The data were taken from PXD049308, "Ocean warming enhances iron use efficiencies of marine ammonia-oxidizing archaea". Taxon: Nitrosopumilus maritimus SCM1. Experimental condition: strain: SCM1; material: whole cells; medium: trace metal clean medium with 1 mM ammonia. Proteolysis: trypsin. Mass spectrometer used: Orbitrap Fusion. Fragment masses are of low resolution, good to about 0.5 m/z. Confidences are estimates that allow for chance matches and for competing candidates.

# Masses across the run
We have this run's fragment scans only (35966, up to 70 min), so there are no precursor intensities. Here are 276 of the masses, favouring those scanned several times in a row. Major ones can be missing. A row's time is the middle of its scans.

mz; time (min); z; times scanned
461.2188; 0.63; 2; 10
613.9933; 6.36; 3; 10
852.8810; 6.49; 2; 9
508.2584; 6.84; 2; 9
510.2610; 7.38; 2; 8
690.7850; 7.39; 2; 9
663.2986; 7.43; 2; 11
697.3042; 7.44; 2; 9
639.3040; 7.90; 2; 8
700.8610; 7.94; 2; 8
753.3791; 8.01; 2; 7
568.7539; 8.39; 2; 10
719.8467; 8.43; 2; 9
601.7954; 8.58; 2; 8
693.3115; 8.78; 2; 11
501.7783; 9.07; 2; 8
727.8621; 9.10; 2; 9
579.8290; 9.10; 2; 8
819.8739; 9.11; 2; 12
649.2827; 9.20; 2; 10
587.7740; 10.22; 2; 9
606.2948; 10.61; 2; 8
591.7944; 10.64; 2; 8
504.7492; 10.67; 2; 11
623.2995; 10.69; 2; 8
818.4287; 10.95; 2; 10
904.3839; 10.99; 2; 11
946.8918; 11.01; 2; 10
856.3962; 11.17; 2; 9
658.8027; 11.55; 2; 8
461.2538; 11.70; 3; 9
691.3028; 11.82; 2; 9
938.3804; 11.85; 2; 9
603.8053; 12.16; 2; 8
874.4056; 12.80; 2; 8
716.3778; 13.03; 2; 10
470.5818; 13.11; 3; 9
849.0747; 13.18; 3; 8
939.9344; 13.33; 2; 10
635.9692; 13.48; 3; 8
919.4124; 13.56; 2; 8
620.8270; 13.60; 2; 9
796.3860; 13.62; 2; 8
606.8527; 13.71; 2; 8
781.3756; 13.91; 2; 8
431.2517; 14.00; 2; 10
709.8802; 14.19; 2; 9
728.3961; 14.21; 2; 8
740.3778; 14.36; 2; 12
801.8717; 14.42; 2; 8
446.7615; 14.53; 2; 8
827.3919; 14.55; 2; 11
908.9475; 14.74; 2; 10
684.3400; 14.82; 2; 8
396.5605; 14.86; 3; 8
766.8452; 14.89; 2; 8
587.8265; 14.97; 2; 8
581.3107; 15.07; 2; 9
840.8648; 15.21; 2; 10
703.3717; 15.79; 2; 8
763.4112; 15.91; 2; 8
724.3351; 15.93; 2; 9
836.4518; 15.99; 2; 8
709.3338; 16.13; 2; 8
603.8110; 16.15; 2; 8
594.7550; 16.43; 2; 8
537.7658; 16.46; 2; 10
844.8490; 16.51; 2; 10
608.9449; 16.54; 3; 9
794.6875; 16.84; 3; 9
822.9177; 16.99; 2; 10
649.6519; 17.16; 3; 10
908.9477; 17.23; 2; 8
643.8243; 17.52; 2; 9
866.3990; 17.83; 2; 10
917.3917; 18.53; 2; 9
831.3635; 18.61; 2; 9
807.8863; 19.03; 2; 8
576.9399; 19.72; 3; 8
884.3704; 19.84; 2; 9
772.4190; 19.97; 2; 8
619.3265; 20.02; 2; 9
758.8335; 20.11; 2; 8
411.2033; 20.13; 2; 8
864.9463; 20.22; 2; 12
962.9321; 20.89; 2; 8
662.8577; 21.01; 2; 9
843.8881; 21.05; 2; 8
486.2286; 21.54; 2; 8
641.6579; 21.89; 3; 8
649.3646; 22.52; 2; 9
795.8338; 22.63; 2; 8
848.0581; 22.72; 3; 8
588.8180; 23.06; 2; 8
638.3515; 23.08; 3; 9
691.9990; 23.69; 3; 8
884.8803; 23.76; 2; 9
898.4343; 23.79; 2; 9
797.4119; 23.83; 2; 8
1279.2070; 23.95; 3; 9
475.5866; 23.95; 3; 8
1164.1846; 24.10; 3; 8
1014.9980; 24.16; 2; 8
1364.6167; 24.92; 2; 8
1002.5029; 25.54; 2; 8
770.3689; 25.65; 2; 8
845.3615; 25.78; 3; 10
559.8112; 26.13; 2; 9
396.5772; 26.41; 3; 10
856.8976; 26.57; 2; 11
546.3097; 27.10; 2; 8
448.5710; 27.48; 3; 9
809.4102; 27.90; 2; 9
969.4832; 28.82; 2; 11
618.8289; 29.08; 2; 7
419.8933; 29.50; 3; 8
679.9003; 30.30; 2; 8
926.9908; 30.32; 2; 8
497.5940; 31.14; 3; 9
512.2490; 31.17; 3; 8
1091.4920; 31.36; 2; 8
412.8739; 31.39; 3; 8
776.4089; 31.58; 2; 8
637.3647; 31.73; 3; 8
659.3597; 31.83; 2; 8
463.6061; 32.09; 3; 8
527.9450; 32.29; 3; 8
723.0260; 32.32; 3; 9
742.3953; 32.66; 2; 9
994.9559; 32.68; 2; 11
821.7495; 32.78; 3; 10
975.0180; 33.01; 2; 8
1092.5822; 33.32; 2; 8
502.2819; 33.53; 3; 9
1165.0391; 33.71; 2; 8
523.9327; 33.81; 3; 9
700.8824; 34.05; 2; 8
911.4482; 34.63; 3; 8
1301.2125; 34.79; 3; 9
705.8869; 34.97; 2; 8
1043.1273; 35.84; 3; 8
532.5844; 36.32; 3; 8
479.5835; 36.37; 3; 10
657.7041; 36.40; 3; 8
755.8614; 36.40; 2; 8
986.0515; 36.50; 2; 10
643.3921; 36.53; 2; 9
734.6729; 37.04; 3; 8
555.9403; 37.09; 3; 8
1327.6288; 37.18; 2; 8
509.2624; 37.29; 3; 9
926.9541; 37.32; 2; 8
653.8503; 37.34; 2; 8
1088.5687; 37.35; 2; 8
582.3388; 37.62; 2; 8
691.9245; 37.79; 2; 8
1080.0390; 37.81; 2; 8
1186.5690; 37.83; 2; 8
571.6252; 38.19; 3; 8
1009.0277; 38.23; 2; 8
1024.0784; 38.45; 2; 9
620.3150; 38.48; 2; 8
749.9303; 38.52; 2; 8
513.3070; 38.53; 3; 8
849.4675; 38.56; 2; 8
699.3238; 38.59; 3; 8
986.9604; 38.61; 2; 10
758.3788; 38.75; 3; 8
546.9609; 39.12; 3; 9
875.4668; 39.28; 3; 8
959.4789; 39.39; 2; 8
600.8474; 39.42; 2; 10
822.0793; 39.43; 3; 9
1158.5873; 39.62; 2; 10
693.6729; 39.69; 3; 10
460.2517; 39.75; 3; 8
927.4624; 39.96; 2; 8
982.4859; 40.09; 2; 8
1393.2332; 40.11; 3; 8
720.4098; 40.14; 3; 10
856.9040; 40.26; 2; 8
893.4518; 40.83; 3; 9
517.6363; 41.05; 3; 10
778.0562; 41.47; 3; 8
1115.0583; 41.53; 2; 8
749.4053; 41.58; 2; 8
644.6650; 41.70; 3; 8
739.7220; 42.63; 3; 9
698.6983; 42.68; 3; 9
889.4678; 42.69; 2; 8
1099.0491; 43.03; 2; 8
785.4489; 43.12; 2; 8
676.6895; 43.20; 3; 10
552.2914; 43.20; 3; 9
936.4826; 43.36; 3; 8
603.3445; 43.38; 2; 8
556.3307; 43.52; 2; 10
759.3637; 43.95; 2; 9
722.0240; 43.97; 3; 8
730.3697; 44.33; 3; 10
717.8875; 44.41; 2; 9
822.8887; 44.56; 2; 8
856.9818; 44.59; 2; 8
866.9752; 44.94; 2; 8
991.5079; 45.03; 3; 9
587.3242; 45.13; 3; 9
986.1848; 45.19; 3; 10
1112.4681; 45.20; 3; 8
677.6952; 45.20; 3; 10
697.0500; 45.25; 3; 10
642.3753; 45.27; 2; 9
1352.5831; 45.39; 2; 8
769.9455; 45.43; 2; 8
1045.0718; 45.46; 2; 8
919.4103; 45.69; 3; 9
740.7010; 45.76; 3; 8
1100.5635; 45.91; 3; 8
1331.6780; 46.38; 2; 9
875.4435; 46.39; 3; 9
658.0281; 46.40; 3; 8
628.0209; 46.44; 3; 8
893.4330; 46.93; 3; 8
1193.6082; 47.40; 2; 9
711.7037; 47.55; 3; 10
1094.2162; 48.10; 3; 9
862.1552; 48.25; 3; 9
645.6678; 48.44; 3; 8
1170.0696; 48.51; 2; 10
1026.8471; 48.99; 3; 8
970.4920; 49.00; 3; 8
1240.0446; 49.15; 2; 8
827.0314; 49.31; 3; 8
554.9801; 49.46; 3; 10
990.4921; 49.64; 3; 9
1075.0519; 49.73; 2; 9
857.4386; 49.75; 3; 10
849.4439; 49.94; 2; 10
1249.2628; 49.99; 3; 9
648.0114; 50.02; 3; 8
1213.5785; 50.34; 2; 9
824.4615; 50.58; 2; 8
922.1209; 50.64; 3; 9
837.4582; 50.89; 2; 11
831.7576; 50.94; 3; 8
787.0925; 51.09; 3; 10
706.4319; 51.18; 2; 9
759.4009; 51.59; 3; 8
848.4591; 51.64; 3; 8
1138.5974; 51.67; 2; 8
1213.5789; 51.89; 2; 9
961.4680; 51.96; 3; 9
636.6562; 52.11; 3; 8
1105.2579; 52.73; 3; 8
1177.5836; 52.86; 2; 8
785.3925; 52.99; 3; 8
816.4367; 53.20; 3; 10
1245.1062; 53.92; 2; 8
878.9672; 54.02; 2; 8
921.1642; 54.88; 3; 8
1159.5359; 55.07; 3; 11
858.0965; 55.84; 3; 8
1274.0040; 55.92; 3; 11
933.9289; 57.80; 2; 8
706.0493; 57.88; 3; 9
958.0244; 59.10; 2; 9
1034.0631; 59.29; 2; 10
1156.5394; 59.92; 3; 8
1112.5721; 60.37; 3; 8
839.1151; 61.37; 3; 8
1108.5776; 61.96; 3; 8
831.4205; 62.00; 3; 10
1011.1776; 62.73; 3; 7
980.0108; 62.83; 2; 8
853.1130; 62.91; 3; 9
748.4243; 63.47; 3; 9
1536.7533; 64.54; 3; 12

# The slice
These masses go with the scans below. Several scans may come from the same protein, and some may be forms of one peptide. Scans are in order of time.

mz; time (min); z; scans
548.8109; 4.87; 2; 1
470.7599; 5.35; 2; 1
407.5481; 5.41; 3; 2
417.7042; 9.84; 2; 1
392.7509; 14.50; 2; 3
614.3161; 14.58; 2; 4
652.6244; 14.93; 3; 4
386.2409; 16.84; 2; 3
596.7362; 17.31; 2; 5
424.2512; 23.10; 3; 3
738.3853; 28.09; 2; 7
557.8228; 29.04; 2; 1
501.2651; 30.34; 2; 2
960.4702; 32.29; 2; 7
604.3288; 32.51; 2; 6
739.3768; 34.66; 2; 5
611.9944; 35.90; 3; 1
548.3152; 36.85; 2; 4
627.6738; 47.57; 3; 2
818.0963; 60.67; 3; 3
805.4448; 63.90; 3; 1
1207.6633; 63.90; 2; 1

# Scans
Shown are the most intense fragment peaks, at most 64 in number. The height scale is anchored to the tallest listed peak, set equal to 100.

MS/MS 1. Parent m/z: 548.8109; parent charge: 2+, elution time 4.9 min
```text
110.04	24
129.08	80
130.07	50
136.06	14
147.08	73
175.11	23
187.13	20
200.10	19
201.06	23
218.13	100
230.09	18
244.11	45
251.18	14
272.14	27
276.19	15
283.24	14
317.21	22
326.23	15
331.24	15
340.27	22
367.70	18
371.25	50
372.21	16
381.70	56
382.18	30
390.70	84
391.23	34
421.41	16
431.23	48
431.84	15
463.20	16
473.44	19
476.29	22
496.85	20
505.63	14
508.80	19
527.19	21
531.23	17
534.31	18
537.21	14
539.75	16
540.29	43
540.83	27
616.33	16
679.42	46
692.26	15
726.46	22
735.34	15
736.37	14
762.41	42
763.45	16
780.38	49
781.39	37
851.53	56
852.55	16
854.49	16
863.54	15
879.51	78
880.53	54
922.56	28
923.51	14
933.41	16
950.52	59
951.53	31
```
Fragment assignments:
147.08: y1+
218.13: y2+
317.21: y3+
726.46: y7+
272.14: b2+
371.25: b3+
679.42: b6+
780.38: b7+
390.70: b7++
879.51: b8+
950.52: b9+
200.10: y2-H2O+
762.41: b7-H2O+
933.41: b9-NH3+
129.08: a1+
244.11: a2+
922.56: y9-H2O+ or a9+
539.75: parent-H2O++
372.21: b3+ iso1
763.45: b7-H2O+ iso1
880.53: b8+ iso1
951.53: b9+ iso1
First choice: RDVPPNTVAK (99%)
Source protein: Proteasome subunit beta 1 (psmB1, A9A4A1)

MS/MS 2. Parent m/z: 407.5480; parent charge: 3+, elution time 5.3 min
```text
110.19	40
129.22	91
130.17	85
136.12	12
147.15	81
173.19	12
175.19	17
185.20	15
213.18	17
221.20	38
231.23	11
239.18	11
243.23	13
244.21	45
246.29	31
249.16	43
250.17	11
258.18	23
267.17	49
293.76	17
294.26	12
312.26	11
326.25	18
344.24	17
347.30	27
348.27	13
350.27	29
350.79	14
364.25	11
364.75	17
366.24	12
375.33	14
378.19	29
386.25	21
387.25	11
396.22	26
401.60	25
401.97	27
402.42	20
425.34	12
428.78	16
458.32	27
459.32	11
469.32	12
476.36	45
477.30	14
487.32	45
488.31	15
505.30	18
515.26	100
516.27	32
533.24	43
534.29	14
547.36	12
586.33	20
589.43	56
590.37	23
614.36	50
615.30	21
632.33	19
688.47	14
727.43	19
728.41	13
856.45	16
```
Fragment assignments:
147.15: y1+
246.29: y2+
347.30: y3+
476.36: y4+
589.43: y5+
688.47: y6+
267.17: b2+
396.22: b3+
533.24: b4+
632.33: b5+
129.22: y1-H2O+
458.32: y4-H2O+
378.19: b3-H2O+
515.26: b4-H2O+
614.36: b5-H2O+
727.43: b6-H2O+
856.45: b7-H2O+
428.78: b7-H2O++
239.18: a2+
505.30: a4+
249.16: b2-H2O+ or b6+++
110.19: imm(H)
477.30: y4+ iso1
516.27: b4-H2O+ iso1
534.29: b4+ iso1
590.37: y5+ iso1
615.30: b5-H2O+ iso1
First choice: EHEHVIETVK (99%)
Source protein: Radical SAM domain protein (Nmar_1388, A9A3M2)

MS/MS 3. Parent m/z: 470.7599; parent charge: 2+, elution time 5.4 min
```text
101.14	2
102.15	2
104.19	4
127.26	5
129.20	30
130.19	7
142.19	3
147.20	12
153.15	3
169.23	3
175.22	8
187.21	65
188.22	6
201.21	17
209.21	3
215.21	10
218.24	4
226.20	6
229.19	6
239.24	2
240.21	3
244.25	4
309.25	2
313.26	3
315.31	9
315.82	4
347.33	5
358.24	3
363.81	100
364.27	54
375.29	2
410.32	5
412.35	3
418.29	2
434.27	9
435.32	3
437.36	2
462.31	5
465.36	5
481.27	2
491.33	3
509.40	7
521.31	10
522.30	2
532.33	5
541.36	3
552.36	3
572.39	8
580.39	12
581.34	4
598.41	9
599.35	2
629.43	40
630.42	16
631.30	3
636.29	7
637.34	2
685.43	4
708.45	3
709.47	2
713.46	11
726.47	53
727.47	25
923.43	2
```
Compared with scan 1, this peptide measures about 156.10 Da lighter. Recurring here: scan 1's y1+, y2+ and y7+. Moved by the same mass: scan 1's b3+ to 215.21 (b2+ here).
Fragment assignments:
147.20: y1+
218.24: y2+
418.29: y4+
532.33: y5+
629.43: y6+
315.31: y6++
726.47: y7+
363.81: y7++
215.21: b2+
129.20: y1-H2O+
201.21: y2-NH3+
708.45: y7-H2O+
187.21: a2+
630.42: y6+ iso1
727.47: y7+ iso1
First choice: DVPPNTVAK (99%)
Source protein: Proteasome subunit beta 1 (psmB1, A9A4A1)

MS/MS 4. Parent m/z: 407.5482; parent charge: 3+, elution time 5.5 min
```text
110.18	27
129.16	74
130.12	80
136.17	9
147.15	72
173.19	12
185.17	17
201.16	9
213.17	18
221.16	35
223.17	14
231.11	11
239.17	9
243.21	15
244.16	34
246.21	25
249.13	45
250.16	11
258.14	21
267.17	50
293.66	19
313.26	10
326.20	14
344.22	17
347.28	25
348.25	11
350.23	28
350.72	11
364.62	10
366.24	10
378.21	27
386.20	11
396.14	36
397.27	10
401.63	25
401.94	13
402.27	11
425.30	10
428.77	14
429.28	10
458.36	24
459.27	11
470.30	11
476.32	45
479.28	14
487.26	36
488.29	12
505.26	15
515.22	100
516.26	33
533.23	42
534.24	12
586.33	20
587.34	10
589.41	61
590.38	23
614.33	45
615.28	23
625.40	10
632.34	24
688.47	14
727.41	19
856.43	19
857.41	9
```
Same precursor as scan 2 and at about the same time. Recurring here: that scan's b4+, b5+, y1+, y2+, y3+, y4+, y5+ and y6+.
Fragment assignments:
147.15: y1+
246.21: y2+
347.28: y3+
476.32: y4+
589.41: y5+
688.47: y6+
267.17: b2+
396.14: b3+
533.23: b4+
632.34: b5+
129.16: y1-H2O+
130.12: y1-NH3+
378.21: b3-H2O+
515.22: b4-H2O+
614.33: b5-H2O+
727.41: b6-H2O+
856.43: b7-H2O+
428.77: b7-H2O++
479.28: b8-H2O++
239.17: a2+
505.26: a4+
249.13: b2-H2O+ or b6+++
401.63: parent-H2O+++
110.18: imm(H)
397.27: b3+ iso1
516.26: b4-H2O+ iso1
534.24: b4+ iso1
590.38: y5+ iso1
615.28: b5-H2O+ iso1
857.41: b7-H2O+ iso1
First choice: EHEHVIETVK (99%)
Source protein: Radical SAM domain protein (Nmar_1388, A9A3M2)

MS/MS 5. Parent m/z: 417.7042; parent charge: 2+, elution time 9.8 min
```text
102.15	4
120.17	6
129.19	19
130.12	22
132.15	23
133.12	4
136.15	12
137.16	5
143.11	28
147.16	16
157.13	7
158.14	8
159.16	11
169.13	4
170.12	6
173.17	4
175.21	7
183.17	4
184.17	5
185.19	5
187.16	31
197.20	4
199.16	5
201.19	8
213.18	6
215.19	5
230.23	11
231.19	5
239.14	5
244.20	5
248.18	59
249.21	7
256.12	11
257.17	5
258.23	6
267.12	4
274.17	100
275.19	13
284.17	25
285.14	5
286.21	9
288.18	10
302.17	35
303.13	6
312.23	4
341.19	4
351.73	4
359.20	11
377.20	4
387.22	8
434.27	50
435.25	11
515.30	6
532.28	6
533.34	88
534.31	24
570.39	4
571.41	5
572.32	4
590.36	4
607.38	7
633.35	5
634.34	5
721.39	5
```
Fragment assignments:
147.16: y1+
248.18: y2+
377.20: y3+
434.27: y4+
533.34: y5+
302.17: b2+
129.19: y1-H2O+
130.12: y1-NH3+
230.23: y2-H2O+
359.20: y3-H2O+
515.30: y5-H2O+
284.17: b2-H2O+
274.17: a2+
159.16: imm(W)
435.25: y4+ iso1
534.31: y5+ iso1
First choice: DWVGETK (99%)
Source protein: ATP phosphoribosyltransferase (Nmar_1559, A9A5X7)

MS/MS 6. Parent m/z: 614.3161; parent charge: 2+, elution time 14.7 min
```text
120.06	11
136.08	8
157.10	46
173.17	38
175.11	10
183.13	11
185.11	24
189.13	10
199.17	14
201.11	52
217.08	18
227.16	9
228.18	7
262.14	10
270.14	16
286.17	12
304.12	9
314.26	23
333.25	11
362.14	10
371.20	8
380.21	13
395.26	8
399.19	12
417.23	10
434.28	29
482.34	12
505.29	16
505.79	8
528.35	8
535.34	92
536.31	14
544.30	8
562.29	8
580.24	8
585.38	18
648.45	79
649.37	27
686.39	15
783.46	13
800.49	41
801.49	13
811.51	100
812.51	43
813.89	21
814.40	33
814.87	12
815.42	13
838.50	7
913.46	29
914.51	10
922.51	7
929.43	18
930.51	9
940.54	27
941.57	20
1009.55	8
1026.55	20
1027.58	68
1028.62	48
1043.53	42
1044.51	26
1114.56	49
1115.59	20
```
Fragment assignments:
175.11: y1+
262.14: y2+
333.25: y3+
434.28: y4+
535.34: y5+
648.45: y6+
811.51: y7+
940.54: y8+
1027.58: y9+
1114.56: y10+
201.11: b2+
417.23: b4+
580.24: b5+
157.10: y1-H2O+
922.51: y8-H2O+
1009.55: y9-H2O+
183.13: b2-H2O+
270.14: b3-H2O+
399.19: b4-H2O+
562.29: b5-H2O+
173.17: a2+
136.08: imm(Y)
536.31: y5+ iso1
649.37: y6+ iso1
812.51: y7+ iso1
941.57: y8+ iso1
1028.62: y9+ iso1
1115.59: y10+ iso1
First choice: LSSEYLTTASR (99%)
Source protein: ATP phosphoribosyltransferase (Nmar_1559, A9A5X7)

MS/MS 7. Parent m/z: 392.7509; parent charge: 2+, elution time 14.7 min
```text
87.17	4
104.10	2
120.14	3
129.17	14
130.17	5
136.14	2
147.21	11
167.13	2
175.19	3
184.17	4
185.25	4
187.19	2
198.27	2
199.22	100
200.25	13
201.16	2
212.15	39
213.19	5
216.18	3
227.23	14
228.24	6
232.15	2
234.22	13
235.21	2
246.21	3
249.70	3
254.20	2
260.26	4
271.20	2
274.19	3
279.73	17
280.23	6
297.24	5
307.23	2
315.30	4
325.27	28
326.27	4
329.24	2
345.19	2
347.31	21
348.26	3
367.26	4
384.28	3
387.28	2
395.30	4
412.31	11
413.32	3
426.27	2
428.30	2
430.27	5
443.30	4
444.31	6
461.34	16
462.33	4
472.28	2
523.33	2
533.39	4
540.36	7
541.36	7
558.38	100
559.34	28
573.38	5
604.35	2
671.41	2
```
Fragment assignments:
147.21: y1+
234.22: y2+
347.31: y3+
461.34: y4+
558.38: y5+
279.73: y5++
671.41: y6+
227.23: b2+
129.17: y1-H2O+
216.18: y2-H2O+
329.24: y3-H2O+
443.30: y4-H2O+
444.31: y4-NH3+
540.36: y5-H2O+
541.36: y5-NH3+
533.39: b5-H2O+
199.22: a2+
462.33: y4+ iso1
559.34: y5+ iso1
First choice: LIPNLSK (99%)
Source protein: Radical SAM domain protein (Nmar_1388, A9A3M2)

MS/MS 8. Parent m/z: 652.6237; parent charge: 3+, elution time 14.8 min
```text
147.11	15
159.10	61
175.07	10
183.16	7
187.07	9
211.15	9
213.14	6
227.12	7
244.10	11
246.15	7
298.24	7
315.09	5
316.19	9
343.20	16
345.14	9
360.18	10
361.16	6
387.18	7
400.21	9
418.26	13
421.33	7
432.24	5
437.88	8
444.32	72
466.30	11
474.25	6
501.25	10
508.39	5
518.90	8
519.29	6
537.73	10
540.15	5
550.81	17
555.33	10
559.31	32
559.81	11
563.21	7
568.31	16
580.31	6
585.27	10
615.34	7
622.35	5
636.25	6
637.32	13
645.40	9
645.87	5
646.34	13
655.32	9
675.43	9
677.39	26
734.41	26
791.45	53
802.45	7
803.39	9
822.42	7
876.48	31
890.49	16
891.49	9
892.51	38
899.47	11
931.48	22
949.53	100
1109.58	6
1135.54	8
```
Fragment assignments:
175.07: y1+
159.10: b3++
444.32: b7++
432.24: y3-NH3+
213.14: b2-NH3+
First choice: QTSYDEYYNTELHHR (60%)
Source protein: Radical SAM domain protein (Nmar_1388, A9A3M2), if the peptide is right

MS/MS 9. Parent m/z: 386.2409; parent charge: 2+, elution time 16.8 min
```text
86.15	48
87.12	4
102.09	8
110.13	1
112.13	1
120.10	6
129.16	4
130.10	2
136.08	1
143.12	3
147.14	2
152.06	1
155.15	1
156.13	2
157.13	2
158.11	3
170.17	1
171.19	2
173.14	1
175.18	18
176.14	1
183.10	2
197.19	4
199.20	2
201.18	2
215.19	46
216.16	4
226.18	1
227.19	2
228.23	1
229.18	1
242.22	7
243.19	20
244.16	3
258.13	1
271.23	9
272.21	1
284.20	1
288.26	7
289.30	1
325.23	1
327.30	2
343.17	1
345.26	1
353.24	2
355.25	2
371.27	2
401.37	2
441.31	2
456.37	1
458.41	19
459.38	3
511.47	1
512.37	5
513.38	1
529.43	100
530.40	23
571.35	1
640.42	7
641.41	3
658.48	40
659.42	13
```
Fragment assignments:
175.18: y1+
288.26: y2+
401.37: y3+
458.41: y4+
529.43: y5+
658.48: y6+
243.19: b2+
158.11: y1-NH3+
271.23: y2-NH3+
441.31: y4-NH3+
512.37: y5-NH3+
640.42: y6-H2O+
215.19: a2+
459.38: y4+ iso1
513.38: y5-NH3+ iso1
530.40: y5+ iso1
659.42: y6+ iso1
First choice: LEAGLLR (99%)
Source protein: Radical SAM domain protein (Nmar_1388, A9A3M2)

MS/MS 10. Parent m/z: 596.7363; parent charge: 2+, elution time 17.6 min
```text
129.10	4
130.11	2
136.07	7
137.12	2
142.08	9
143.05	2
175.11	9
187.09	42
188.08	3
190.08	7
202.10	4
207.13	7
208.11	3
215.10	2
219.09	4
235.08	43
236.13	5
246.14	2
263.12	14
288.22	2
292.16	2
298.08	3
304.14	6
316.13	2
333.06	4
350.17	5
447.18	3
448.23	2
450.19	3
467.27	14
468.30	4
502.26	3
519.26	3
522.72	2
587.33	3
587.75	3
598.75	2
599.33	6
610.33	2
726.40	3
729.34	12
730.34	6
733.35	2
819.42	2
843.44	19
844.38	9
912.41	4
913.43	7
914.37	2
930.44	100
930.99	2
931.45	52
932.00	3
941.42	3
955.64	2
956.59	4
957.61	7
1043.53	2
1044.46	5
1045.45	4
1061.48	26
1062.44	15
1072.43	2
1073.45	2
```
Fragment assignments:
175.11: y1+
304.14: y2+
467.27: y3+
729.34: y5+
843.44: y6+
930.44: y7+
1061.48: y8+
263.12: b2+
350.17: b3+
726.40: b6+
450.19: y3-NH3+
912.41: y7-H2O+
913.43: y7-NH3+
1044.46: y8-NH3+
447.18: b4-NH3+
235.08: a2+
587.75: parent-H2O++
136.07: imm(Y)
468.30: y3+ iso1
730.34: y5+ iso1
844.38: y6+ iso1
914.37: y7-NH3+ iso1
1045.45: y8-NH3+ iso1
1062.44: y8+ iso1
First choice: MMSNMMYER (99%)
Source protein: Proteasome subunit beta 1 (psmB1, A9A4A1)

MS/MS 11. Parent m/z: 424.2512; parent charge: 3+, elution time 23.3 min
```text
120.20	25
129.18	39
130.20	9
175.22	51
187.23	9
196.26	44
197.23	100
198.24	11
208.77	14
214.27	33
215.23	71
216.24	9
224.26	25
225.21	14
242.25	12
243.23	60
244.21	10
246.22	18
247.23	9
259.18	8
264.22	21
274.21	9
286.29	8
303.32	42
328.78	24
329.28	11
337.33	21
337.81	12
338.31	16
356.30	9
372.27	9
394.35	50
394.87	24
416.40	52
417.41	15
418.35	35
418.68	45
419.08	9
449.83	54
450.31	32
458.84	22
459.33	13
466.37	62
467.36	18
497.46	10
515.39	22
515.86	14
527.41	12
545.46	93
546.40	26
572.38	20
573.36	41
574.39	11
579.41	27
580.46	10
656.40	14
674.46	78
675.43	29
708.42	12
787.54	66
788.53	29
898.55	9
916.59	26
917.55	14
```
Fragment assignments:
175.22: y1+
303.32: y2+
416.40: y3+
208.77: y3++
545.46: y4+
674.46: y5+
337.81: y5++
787.54: y6+
394.35: y6++
916.59: y7+
458.84: y7++
515.39: y8++
242.25: b2+
286.29: y2-NH3+
527.41: y4-H2O+
224.26: b2-H2O+
337.33: b3-H2O+
466.37: b4-H2O+
579.41: b5-H2O+
214.27: a2+
418.68: parent-H2O+++
417.41: y3+ iso1
546.40: y4+ iso1
580.46: b5-H2O+ iso1
675.43: y5+ iso1
788.53: y6+ iso1
917.55: y7+ iso1
First choice: QILELEEIKR (99%)
Source protein: ATP phosphoribosyltransferase (Nmar_1559, A9A5X7)

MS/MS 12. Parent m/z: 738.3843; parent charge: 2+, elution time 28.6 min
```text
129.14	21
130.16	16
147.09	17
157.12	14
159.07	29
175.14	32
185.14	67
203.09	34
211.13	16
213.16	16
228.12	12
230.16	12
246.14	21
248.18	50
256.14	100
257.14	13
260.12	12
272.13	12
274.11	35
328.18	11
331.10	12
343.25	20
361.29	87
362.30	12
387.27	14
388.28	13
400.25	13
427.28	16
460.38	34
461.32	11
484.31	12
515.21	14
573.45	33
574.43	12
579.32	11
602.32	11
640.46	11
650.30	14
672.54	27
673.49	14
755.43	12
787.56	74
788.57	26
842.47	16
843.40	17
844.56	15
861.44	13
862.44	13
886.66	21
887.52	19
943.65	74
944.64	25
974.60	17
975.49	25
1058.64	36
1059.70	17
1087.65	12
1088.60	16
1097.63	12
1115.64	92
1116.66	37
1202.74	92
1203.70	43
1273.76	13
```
Fragment assignments:
147.09: y1+
248.18: y2+
361.29: y3+
460.38: y4+
573.45: y5+
672.54: y6+
787.56: y7+
886.66: y8+
943.65: y9+
1058.64: y10+
1115.64: y11+
1202.74: y12+
1273.76: y13+
203.09: b2+
274.11: b3+
129.14: y1-H2O+
185.14: b2-H2O+
256.14: b3-H2O+
400.25: b5-H2O+
515.21: b6-H2O+
175.14: a2+
246.14: a3+
343.25: y3-H2O+ or b4-H2O+
1097.63: y11-H2O+ or b12-H2O+
362.30: y3+ iso1
461.32: y4+ iso1
574.43: y5+ iso1
673.49: y6+ iso1
788.57: y7+ iso1
944.64: y9+ iso1
1059.70: y10+ iso1
1116.66: y11+ iso1
1203.70: y12+ iso1
First choice: DSASGDGVDVLVITK (99%)
Source protein: Proteasome subunit beta 1 (psmB1, A9A4A1)

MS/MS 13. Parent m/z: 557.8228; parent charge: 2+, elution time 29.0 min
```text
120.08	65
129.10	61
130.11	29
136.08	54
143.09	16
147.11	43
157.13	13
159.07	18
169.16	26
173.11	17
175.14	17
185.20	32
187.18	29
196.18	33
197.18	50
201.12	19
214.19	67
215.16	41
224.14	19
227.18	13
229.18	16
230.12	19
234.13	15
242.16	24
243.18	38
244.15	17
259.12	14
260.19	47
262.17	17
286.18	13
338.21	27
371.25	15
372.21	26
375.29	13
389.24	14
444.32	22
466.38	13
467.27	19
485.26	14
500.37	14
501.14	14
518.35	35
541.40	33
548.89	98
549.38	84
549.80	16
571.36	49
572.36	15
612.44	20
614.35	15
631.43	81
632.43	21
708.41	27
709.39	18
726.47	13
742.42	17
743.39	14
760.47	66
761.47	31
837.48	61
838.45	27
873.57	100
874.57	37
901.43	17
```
Against scan 11, this peptide measures about 156.10 Da lighter. The peaks in common include scan 11's b2+. Moved by the same mass: that scan's y2+ to 147.11 (y1+ here), y3+ to 260.19 (y2+ here), y4+ to 389.24 (y3+ here), y5+ to 518.35 (y4+ here), y6+ to 631.43 (y5+ here).
Fragment assignments:
147.11: y1+
260.19: y2+
389.24: y3+
518.35: y4+
631.43: y5+
760.47: y6+
873.57: y7+
242.16: b2+
726.47: b6+
129.10: y1-H2O+
371.25: y3-H2O+
500.37: y4-H2O+
614.35: y5-NH3+
742.42: y6-H2O+
224.14: b2-H2O+
338.21: b3-NH3+
466.38: b4-H2O+
467.27: b4-NH3+
708.41: b6-H2O+
837.48: b7-H2O+
214.19: a2+
548.89: parent-H2O++
632.43: y5+ iso1
761.47: y6+ iso1
874.57: y7+ iso1
First choice: QILELEEIK (99%)
Source protein: ATP phosphoribosyltransferase (Nmar_1559, A9A5X7)

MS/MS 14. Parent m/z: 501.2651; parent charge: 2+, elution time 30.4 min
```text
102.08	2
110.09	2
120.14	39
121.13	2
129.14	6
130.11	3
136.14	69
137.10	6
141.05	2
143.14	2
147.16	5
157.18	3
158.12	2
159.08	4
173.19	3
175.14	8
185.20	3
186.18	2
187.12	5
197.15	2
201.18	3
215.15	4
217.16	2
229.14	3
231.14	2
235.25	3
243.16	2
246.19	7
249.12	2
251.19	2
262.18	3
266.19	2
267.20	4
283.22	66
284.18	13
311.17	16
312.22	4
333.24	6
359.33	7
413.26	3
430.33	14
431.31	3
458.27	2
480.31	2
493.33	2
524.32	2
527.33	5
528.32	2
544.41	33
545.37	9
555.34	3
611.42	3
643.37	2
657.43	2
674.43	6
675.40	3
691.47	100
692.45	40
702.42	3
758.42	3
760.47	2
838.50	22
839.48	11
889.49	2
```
Fragment assignments:
175.14: y1+
246.19: y2+
359.33: y3+
430.33: y4+
544.41: y5+
691.47: y6+
838.50: y7+
311.17: b2+
458.27: b3+
643.37: b5+
157.18: y1-H2O+
229.14: y2-NH3+
413.26: y4-NH3+
527.33: y5-NH3+
674.43: y6-NH3+
555.34: b4-NH3+
283.22: a2+
120.14: imm(F)
431.31: y4+ iso1
545.37: y5+ iso1
675.40: y6-NH3+ iso1
692.45: y6+ iso1
839.48: y7+ iso1
First choice: YFFNAIAR (99%)
Source protein: Radical SAM domain protein (Nmar_1388, A9A3M2)

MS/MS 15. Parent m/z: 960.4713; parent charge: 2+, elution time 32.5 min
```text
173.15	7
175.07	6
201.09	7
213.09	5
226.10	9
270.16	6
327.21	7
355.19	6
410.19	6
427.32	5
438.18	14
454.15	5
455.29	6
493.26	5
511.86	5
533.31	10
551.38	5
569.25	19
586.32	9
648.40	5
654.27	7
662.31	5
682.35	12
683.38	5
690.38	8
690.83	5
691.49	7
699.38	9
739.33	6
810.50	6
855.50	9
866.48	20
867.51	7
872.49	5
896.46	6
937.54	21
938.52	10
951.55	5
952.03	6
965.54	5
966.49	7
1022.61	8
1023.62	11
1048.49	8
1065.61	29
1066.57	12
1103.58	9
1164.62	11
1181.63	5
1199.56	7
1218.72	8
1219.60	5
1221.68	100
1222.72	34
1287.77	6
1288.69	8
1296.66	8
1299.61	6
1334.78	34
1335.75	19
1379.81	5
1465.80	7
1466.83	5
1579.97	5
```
Fragment assignments:
175.07: y1+
533.31: y5+
662.31: y6+
866.48: y8+
937.54: y9+
1065.61: y10+
1164.62: y11+
1221.68: y12+
1334.78: y13+
1465.80: y14+
1579.97: y15+
896.46: y17++
226.10: b3+
455.29: b5+
586.32: b6+
699.38: b7+
855.50: b9+
270.16: y2-H2O+
1048.49: y10-NH3+
438.18: b5-NH3+
569.25: b6-NH3+
682.35: b7-NH3+
739.33: b8-NH3+
965.54: b10-H2O+
966.49: b10-NH3+
427.32: a5+
951.55: parent-H2O++
683.38: b7-NH3+ iso1
867.51: y8+ iso1
938.52: y9+ iso1
1066.57: y10+ iso1
1222.72: y12+ iso1
1335.75: y13+ iso1
1466.83: y14+ iso1
First choice: AGPDNMIGVQAGFETGSLR (99%)
Source protein: Radical SAM domain protein (Nmar_1388, A9A3M2)

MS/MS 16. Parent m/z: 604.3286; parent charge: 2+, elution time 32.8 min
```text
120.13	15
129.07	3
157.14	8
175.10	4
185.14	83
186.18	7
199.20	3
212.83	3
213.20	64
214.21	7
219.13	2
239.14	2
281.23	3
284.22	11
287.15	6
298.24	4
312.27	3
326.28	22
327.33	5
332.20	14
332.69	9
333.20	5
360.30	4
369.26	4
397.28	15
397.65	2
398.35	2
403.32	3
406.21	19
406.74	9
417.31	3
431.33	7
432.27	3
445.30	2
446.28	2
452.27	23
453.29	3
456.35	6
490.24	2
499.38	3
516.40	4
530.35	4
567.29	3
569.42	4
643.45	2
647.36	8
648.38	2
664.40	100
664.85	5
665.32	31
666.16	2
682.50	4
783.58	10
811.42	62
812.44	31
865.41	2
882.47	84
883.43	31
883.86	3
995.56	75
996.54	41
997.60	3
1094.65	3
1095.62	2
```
Fragment assignments:
175.10: y1+
452.27: y3+
567.29: y4+
664.40: y5+
332.69: y5++
811.42: y6+
406.21: y6++
882.47: y7+
995.56: y8+
1094.65: y9+
213.20: b2+
326.28: b3+
397.28: b4+
157.14: y1-H2O+
647.36: y5-NH3+
865.41: y7-NH3+
185.14: a2+
298.24: a3+
369.26: a4+
516.40: a5+
120.13: imm(F)
453.29: y3+ iso1
648.38: y5-NH3+ iso1
812.44: y6+ iso1
883.43: y7+ iso1
996.54: y8+ iso1
1095.62: y9+ iso1
First choice: LVIAFPDNYR (99%)
Source protein: ATP phosphoribosyltransferase (Nmar_1559, A9A5X7)

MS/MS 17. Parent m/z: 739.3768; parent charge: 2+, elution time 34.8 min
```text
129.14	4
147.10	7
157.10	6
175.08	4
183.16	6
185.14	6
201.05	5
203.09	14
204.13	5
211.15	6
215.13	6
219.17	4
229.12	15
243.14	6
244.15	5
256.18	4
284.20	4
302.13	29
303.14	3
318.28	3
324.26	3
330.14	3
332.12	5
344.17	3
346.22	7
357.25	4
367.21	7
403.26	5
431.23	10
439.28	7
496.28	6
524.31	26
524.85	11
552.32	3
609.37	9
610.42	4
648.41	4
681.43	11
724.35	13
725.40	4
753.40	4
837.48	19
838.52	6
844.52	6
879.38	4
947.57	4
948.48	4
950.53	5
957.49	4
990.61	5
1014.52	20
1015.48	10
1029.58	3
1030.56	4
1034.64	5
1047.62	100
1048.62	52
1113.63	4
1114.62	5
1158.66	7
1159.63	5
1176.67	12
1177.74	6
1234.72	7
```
Fragment assignments:
147.10: y1+
204.13: y2+
367.21: y3+
496.28: y4+
609.37: y5+
724.35: y6+
837.48: y7+
950.53: y8+
1047.62: y9+
524.31: y9++
1176.67: y10+
203.09: b2+
302.13: b3+
431.23: b4+
129.14: y1-H2O+
1029.58: y9-H2O+
1030.56: y9-NH3+
1158.66: y10-H2O+
185.14: b2-H2O+
284.20: b3-H2O+
175.08: a2+
403.26: a4+
610.42: y5+ iso1
725.40: y6+ iso1
838.52: y7+ iso1
1048.62: y9+ iso1
1177.74: y10+ iso1
First choice: SDVEPILDLEYGK (99%)
Source protein: ATP phosphoribosyltransferase (Nmar_1559, A9A5X7)

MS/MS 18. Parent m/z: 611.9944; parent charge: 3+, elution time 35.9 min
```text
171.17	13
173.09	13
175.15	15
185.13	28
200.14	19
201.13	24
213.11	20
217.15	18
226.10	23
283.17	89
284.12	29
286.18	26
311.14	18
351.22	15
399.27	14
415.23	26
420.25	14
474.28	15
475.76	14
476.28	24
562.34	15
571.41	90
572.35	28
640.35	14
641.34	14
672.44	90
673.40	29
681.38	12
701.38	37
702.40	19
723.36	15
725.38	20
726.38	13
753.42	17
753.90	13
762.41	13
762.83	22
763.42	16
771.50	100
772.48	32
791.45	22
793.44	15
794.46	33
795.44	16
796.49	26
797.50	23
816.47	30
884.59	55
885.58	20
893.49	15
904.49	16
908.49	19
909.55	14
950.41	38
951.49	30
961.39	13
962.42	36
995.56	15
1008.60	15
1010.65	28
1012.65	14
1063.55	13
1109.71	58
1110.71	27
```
Fragment assignments:
175.15: y1+
474.28: y3+
571.41: y4+
286.18: y4++
672.44: y5+
771.50: y6+
884.59: y7+
1012.65: y8+
1109.71: y9+
762.41: y13++
311.14: b2+
725.38: b6+
950.41: b8+
475.76: b8++
1063.55: b9+
283.17: a2+
753.42: y13-H2O++ or y6-H2O+
572.35: y4+ iso1
673.40: y5+ iso1
772.48: y6+ iso1
885.58: y7+ iso1
1110.71: y9+ iso1
First choice: YFGNKDPQIVTPWLR (99%)
Source protein: ATP phosphoribosyltransferase (Nmar_1559, A9A5X7)

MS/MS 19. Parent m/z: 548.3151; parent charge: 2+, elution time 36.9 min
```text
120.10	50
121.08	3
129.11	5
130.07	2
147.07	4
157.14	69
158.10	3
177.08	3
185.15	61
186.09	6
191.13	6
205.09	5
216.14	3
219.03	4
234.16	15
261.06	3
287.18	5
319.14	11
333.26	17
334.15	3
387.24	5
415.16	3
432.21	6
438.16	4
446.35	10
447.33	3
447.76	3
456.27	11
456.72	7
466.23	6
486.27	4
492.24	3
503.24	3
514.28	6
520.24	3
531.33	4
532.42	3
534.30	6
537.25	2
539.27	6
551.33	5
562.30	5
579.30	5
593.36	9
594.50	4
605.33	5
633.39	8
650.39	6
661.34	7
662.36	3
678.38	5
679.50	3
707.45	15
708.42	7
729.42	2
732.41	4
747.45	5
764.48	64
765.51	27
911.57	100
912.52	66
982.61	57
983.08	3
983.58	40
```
Fragment assignments:
147.07: y1+
234.16: y2+
333.26: y3+
446.35: y4+
593.36: y5+
707.45: y6+
764.48: y7+
911.57: y8+
456.27: y8++
982.61: y9+
185.15: b2+
503.24: b5+
650.39: b6+
129.11: y1-H2O+
216.14: y2-H2O+
747.45: y7-NH3+
486.27: b5-NH3+
633.39: b6-NH3+
157.14: a2+
120.10: imm(F)
447.33: y4+ iso1
594.50: y5+ iso1
708.42: y6+ iso1
765.51: y7+ iso1
912.52: y8+ iso1
First choice: IAFGNFLVSK (99%)
Source protein: Proteasome subunit beta 1 (psmB1, A9A4A1)

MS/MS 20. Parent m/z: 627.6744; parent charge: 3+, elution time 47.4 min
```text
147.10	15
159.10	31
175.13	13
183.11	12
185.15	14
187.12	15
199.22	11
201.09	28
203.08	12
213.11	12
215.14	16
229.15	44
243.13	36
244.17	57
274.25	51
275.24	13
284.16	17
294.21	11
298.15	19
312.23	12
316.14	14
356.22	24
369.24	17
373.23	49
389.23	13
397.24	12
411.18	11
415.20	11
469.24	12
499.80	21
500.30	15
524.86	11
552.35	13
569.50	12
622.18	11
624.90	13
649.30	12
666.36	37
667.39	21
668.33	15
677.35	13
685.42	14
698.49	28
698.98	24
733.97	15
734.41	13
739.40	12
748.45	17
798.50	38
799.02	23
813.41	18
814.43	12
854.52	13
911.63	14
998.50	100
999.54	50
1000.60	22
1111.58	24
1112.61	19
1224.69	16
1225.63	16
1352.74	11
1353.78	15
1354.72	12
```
Fragment assignments:
147.10: y1+
373.23: y3+
187.12: y3++
998.50: y8+
499.80: y8++
1111.58: y9+
1224.69: y10+
1353.78: y11+
677.35: y11++
733.97: y12++
229.15: b2+
316.14: b3+
415.20: b4+
356.22: y3-NH3+
298.15: b3-H2O+
397.24: b4-H2O+
201.09: a2+
999.54: y8+ iso1
1112.61: y9+ iso1
1354.72: y11+ iso1
First choice: IDSVLELLPYHLDPEK (99%)
Source protein: Uncharacterized protein (Nmar_0416, A9A5B3)

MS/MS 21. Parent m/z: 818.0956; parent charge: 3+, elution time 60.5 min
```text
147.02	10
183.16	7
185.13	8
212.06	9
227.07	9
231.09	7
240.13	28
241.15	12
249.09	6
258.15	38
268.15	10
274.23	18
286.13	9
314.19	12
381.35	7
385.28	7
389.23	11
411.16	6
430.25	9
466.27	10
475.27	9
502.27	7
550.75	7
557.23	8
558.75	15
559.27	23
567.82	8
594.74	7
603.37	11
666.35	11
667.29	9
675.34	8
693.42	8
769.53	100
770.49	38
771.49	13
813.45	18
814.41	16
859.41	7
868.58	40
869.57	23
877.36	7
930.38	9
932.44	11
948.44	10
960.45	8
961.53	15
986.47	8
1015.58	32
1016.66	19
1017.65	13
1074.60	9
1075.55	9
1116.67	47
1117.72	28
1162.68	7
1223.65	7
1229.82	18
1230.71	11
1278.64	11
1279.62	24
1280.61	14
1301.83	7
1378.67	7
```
Fragment assignments:
147.02: y1+
389.23: y3+
502.27: y4+
769.53: y7+
385.28: y7++
868.58: y8+
1015.58: y9+
1116.67: y10+
1229.82: y11+
258.15: b2+
286.13: b5++
1223.65: b11+
240.13: b2-H2O+
466.27: b4-H2O+
932.44: b8-H2O+
603.37: b11-H2O++
559.27: y5+ or y10++
770.49: y7+ iso1
869.57: y8+ iso1
1016.66: y9+ iso1
1117.72: y10+ iso1
1230.71: y11+ iso1
First choice: EQPESMFTTTALTFVPIGLLEK (90%)
Source protein: Radical SAM domain protein (Nmar_1388, A9A3M2)

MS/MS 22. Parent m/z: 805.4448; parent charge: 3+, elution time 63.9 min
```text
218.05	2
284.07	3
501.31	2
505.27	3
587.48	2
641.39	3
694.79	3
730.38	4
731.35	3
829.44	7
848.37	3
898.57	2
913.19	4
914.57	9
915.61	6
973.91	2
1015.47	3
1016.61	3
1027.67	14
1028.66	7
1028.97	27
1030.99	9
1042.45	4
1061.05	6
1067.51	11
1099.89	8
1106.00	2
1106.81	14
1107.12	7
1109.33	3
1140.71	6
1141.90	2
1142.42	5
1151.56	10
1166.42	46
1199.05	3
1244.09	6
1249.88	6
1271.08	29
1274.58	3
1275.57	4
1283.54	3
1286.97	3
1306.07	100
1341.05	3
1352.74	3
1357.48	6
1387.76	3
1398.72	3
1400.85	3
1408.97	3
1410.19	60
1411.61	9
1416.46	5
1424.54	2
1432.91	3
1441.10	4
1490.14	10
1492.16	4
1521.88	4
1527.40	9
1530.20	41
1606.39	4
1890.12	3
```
Fragment assignments:
218.05: y2+
914.57: y9+
1027.67: y10+
1140.71: y11+
730.38: b8+
829.44: b9+
1015.47: b11+
1274.58: b13+
1387.76: b14+
915.61: y9+ iso1
1028.66: y10+ iso1
1141.90: y11+ iso1
First choice: VGATC[Carbamidomethyl]AGLVADMQILSLQIAALAK (90%)
Source protein: Proteasome subunit beta 1 (psmB1, A9A4A1)

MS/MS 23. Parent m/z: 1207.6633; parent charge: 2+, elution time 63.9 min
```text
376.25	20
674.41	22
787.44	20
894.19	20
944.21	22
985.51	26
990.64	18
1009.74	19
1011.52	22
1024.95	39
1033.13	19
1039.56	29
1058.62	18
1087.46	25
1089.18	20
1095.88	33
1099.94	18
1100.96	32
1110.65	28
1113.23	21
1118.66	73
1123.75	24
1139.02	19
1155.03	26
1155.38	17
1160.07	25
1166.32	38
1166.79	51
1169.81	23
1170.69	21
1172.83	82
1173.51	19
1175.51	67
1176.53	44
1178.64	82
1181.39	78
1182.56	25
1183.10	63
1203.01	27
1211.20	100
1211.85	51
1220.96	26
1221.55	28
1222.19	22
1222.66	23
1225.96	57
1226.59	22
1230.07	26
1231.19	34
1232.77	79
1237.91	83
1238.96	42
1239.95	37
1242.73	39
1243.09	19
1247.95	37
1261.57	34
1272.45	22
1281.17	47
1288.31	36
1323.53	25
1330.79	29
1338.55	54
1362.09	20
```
Fragment assignments:
1009.74: y10-H2O+
1123.75: y11-NH3+
First choice: VGATC[Carbamidomethyl]AGLVADMQILSLQIAALAK (60%)
Source protein: Proteasome subunit beta 1 (psmB1, A9A4A1), if the peptide is right

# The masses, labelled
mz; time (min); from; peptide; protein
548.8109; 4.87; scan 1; RDVPPNTVAK; psmB1
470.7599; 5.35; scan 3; DVPPNTVAK; psmB1
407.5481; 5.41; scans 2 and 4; EHEHVIETVK; Radical SAM domain protein (A9A3M2)
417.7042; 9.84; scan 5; DWVGETK; ATP phosphoribosyltransferase (A9A5X7)
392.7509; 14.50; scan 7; LIPNLSK; Radical SAM domain protein (A9A3M2)
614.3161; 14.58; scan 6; LSSEYLTTASR; ATP phosphoribosyltransferase (A9A5X7)
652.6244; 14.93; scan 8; QTSYDEYYNTELHHR (uncertain); Radical SAM domain protein (A9A3M2), if the peptide is right
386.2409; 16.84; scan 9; LEAGLLR; Radical SAM domain protein (A9A3M2)
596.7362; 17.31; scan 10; MMSNMMYER; psmB1
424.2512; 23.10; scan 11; QILELEEIKR; ATP phosphoribosyltransferase (A9A5X7)
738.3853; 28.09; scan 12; DSASGDGVDVLVITK; psmB1
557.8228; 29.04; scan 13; QILELEEIK; ATP phosphoribosyltransferase (A9A5X7)
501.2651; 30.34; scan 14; YFFNAIAR; Radical SAM domain protein (A9A3M2)
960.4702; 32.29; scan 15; AGPDNMIGVQAGFETGSLR; Radical SAM domain protein (A9A3M2)
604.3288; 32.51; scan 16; LVIAFPDNYR; ATP phosphoribosyltransferase (A9A5X7)
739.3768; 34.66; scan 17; SDVEPILDLEYGK; ATP phosphoribosyltransferase (A9A5X7)
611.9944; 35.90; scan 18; YFGNKDPQIVTPWLR; ATP phosphoribosyltransferase (A9A5X7)
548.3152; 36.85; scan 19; IAFGNFLVSK; psmB1
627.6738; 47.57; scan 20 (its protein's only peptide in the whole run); IDSVLELLPYHLDPEK; Uncharacterized protein (A9A5B3) (rests on one peptide)
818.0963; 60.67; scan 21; EQPESMFTTTALTFVPIGLLEK; Radical SAM domain protein (A9A3M2)
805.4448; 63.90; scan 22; VGATC[Carbamidomethyl]AGLVADMQILSLQIAALAK; psmB1
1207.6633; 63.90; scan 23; VGATC[Carbamidomethyl]AGLVADMQILSLQIAALAK (uncertain); psmB1, if the peptide is right

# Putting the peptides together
- Scans 1, 3, 10, 12, 19 and 22: 6 peptides of Proteasome subunit beta 1 (psmB1, A9A4A1). These scans cover residues 27-36, 48-71, 79-97 and 173-187 of its 198 residues. Scan 23 may belong here too.
- Scans 2, 4, 7, 9, 14, 15 and 21: 6 peptides of Radical SAM domain protein (Nmar_1388, A9A3M2). These scans cover residues 81-87, 374-380, 384-402, 468-489, 534-541 and 561-570 of its 574 residues. Scan 8 may belong here too.
- Scans 5, 6, 11, 13, 16, 17 and 18: 7 peptides of ATP phosphoribosyltransferase (Nmar_1559, A9A5X7). These scans cover residues 71-90, 93-102, 122-132, 143-157 and 312-321 of its 325 residues.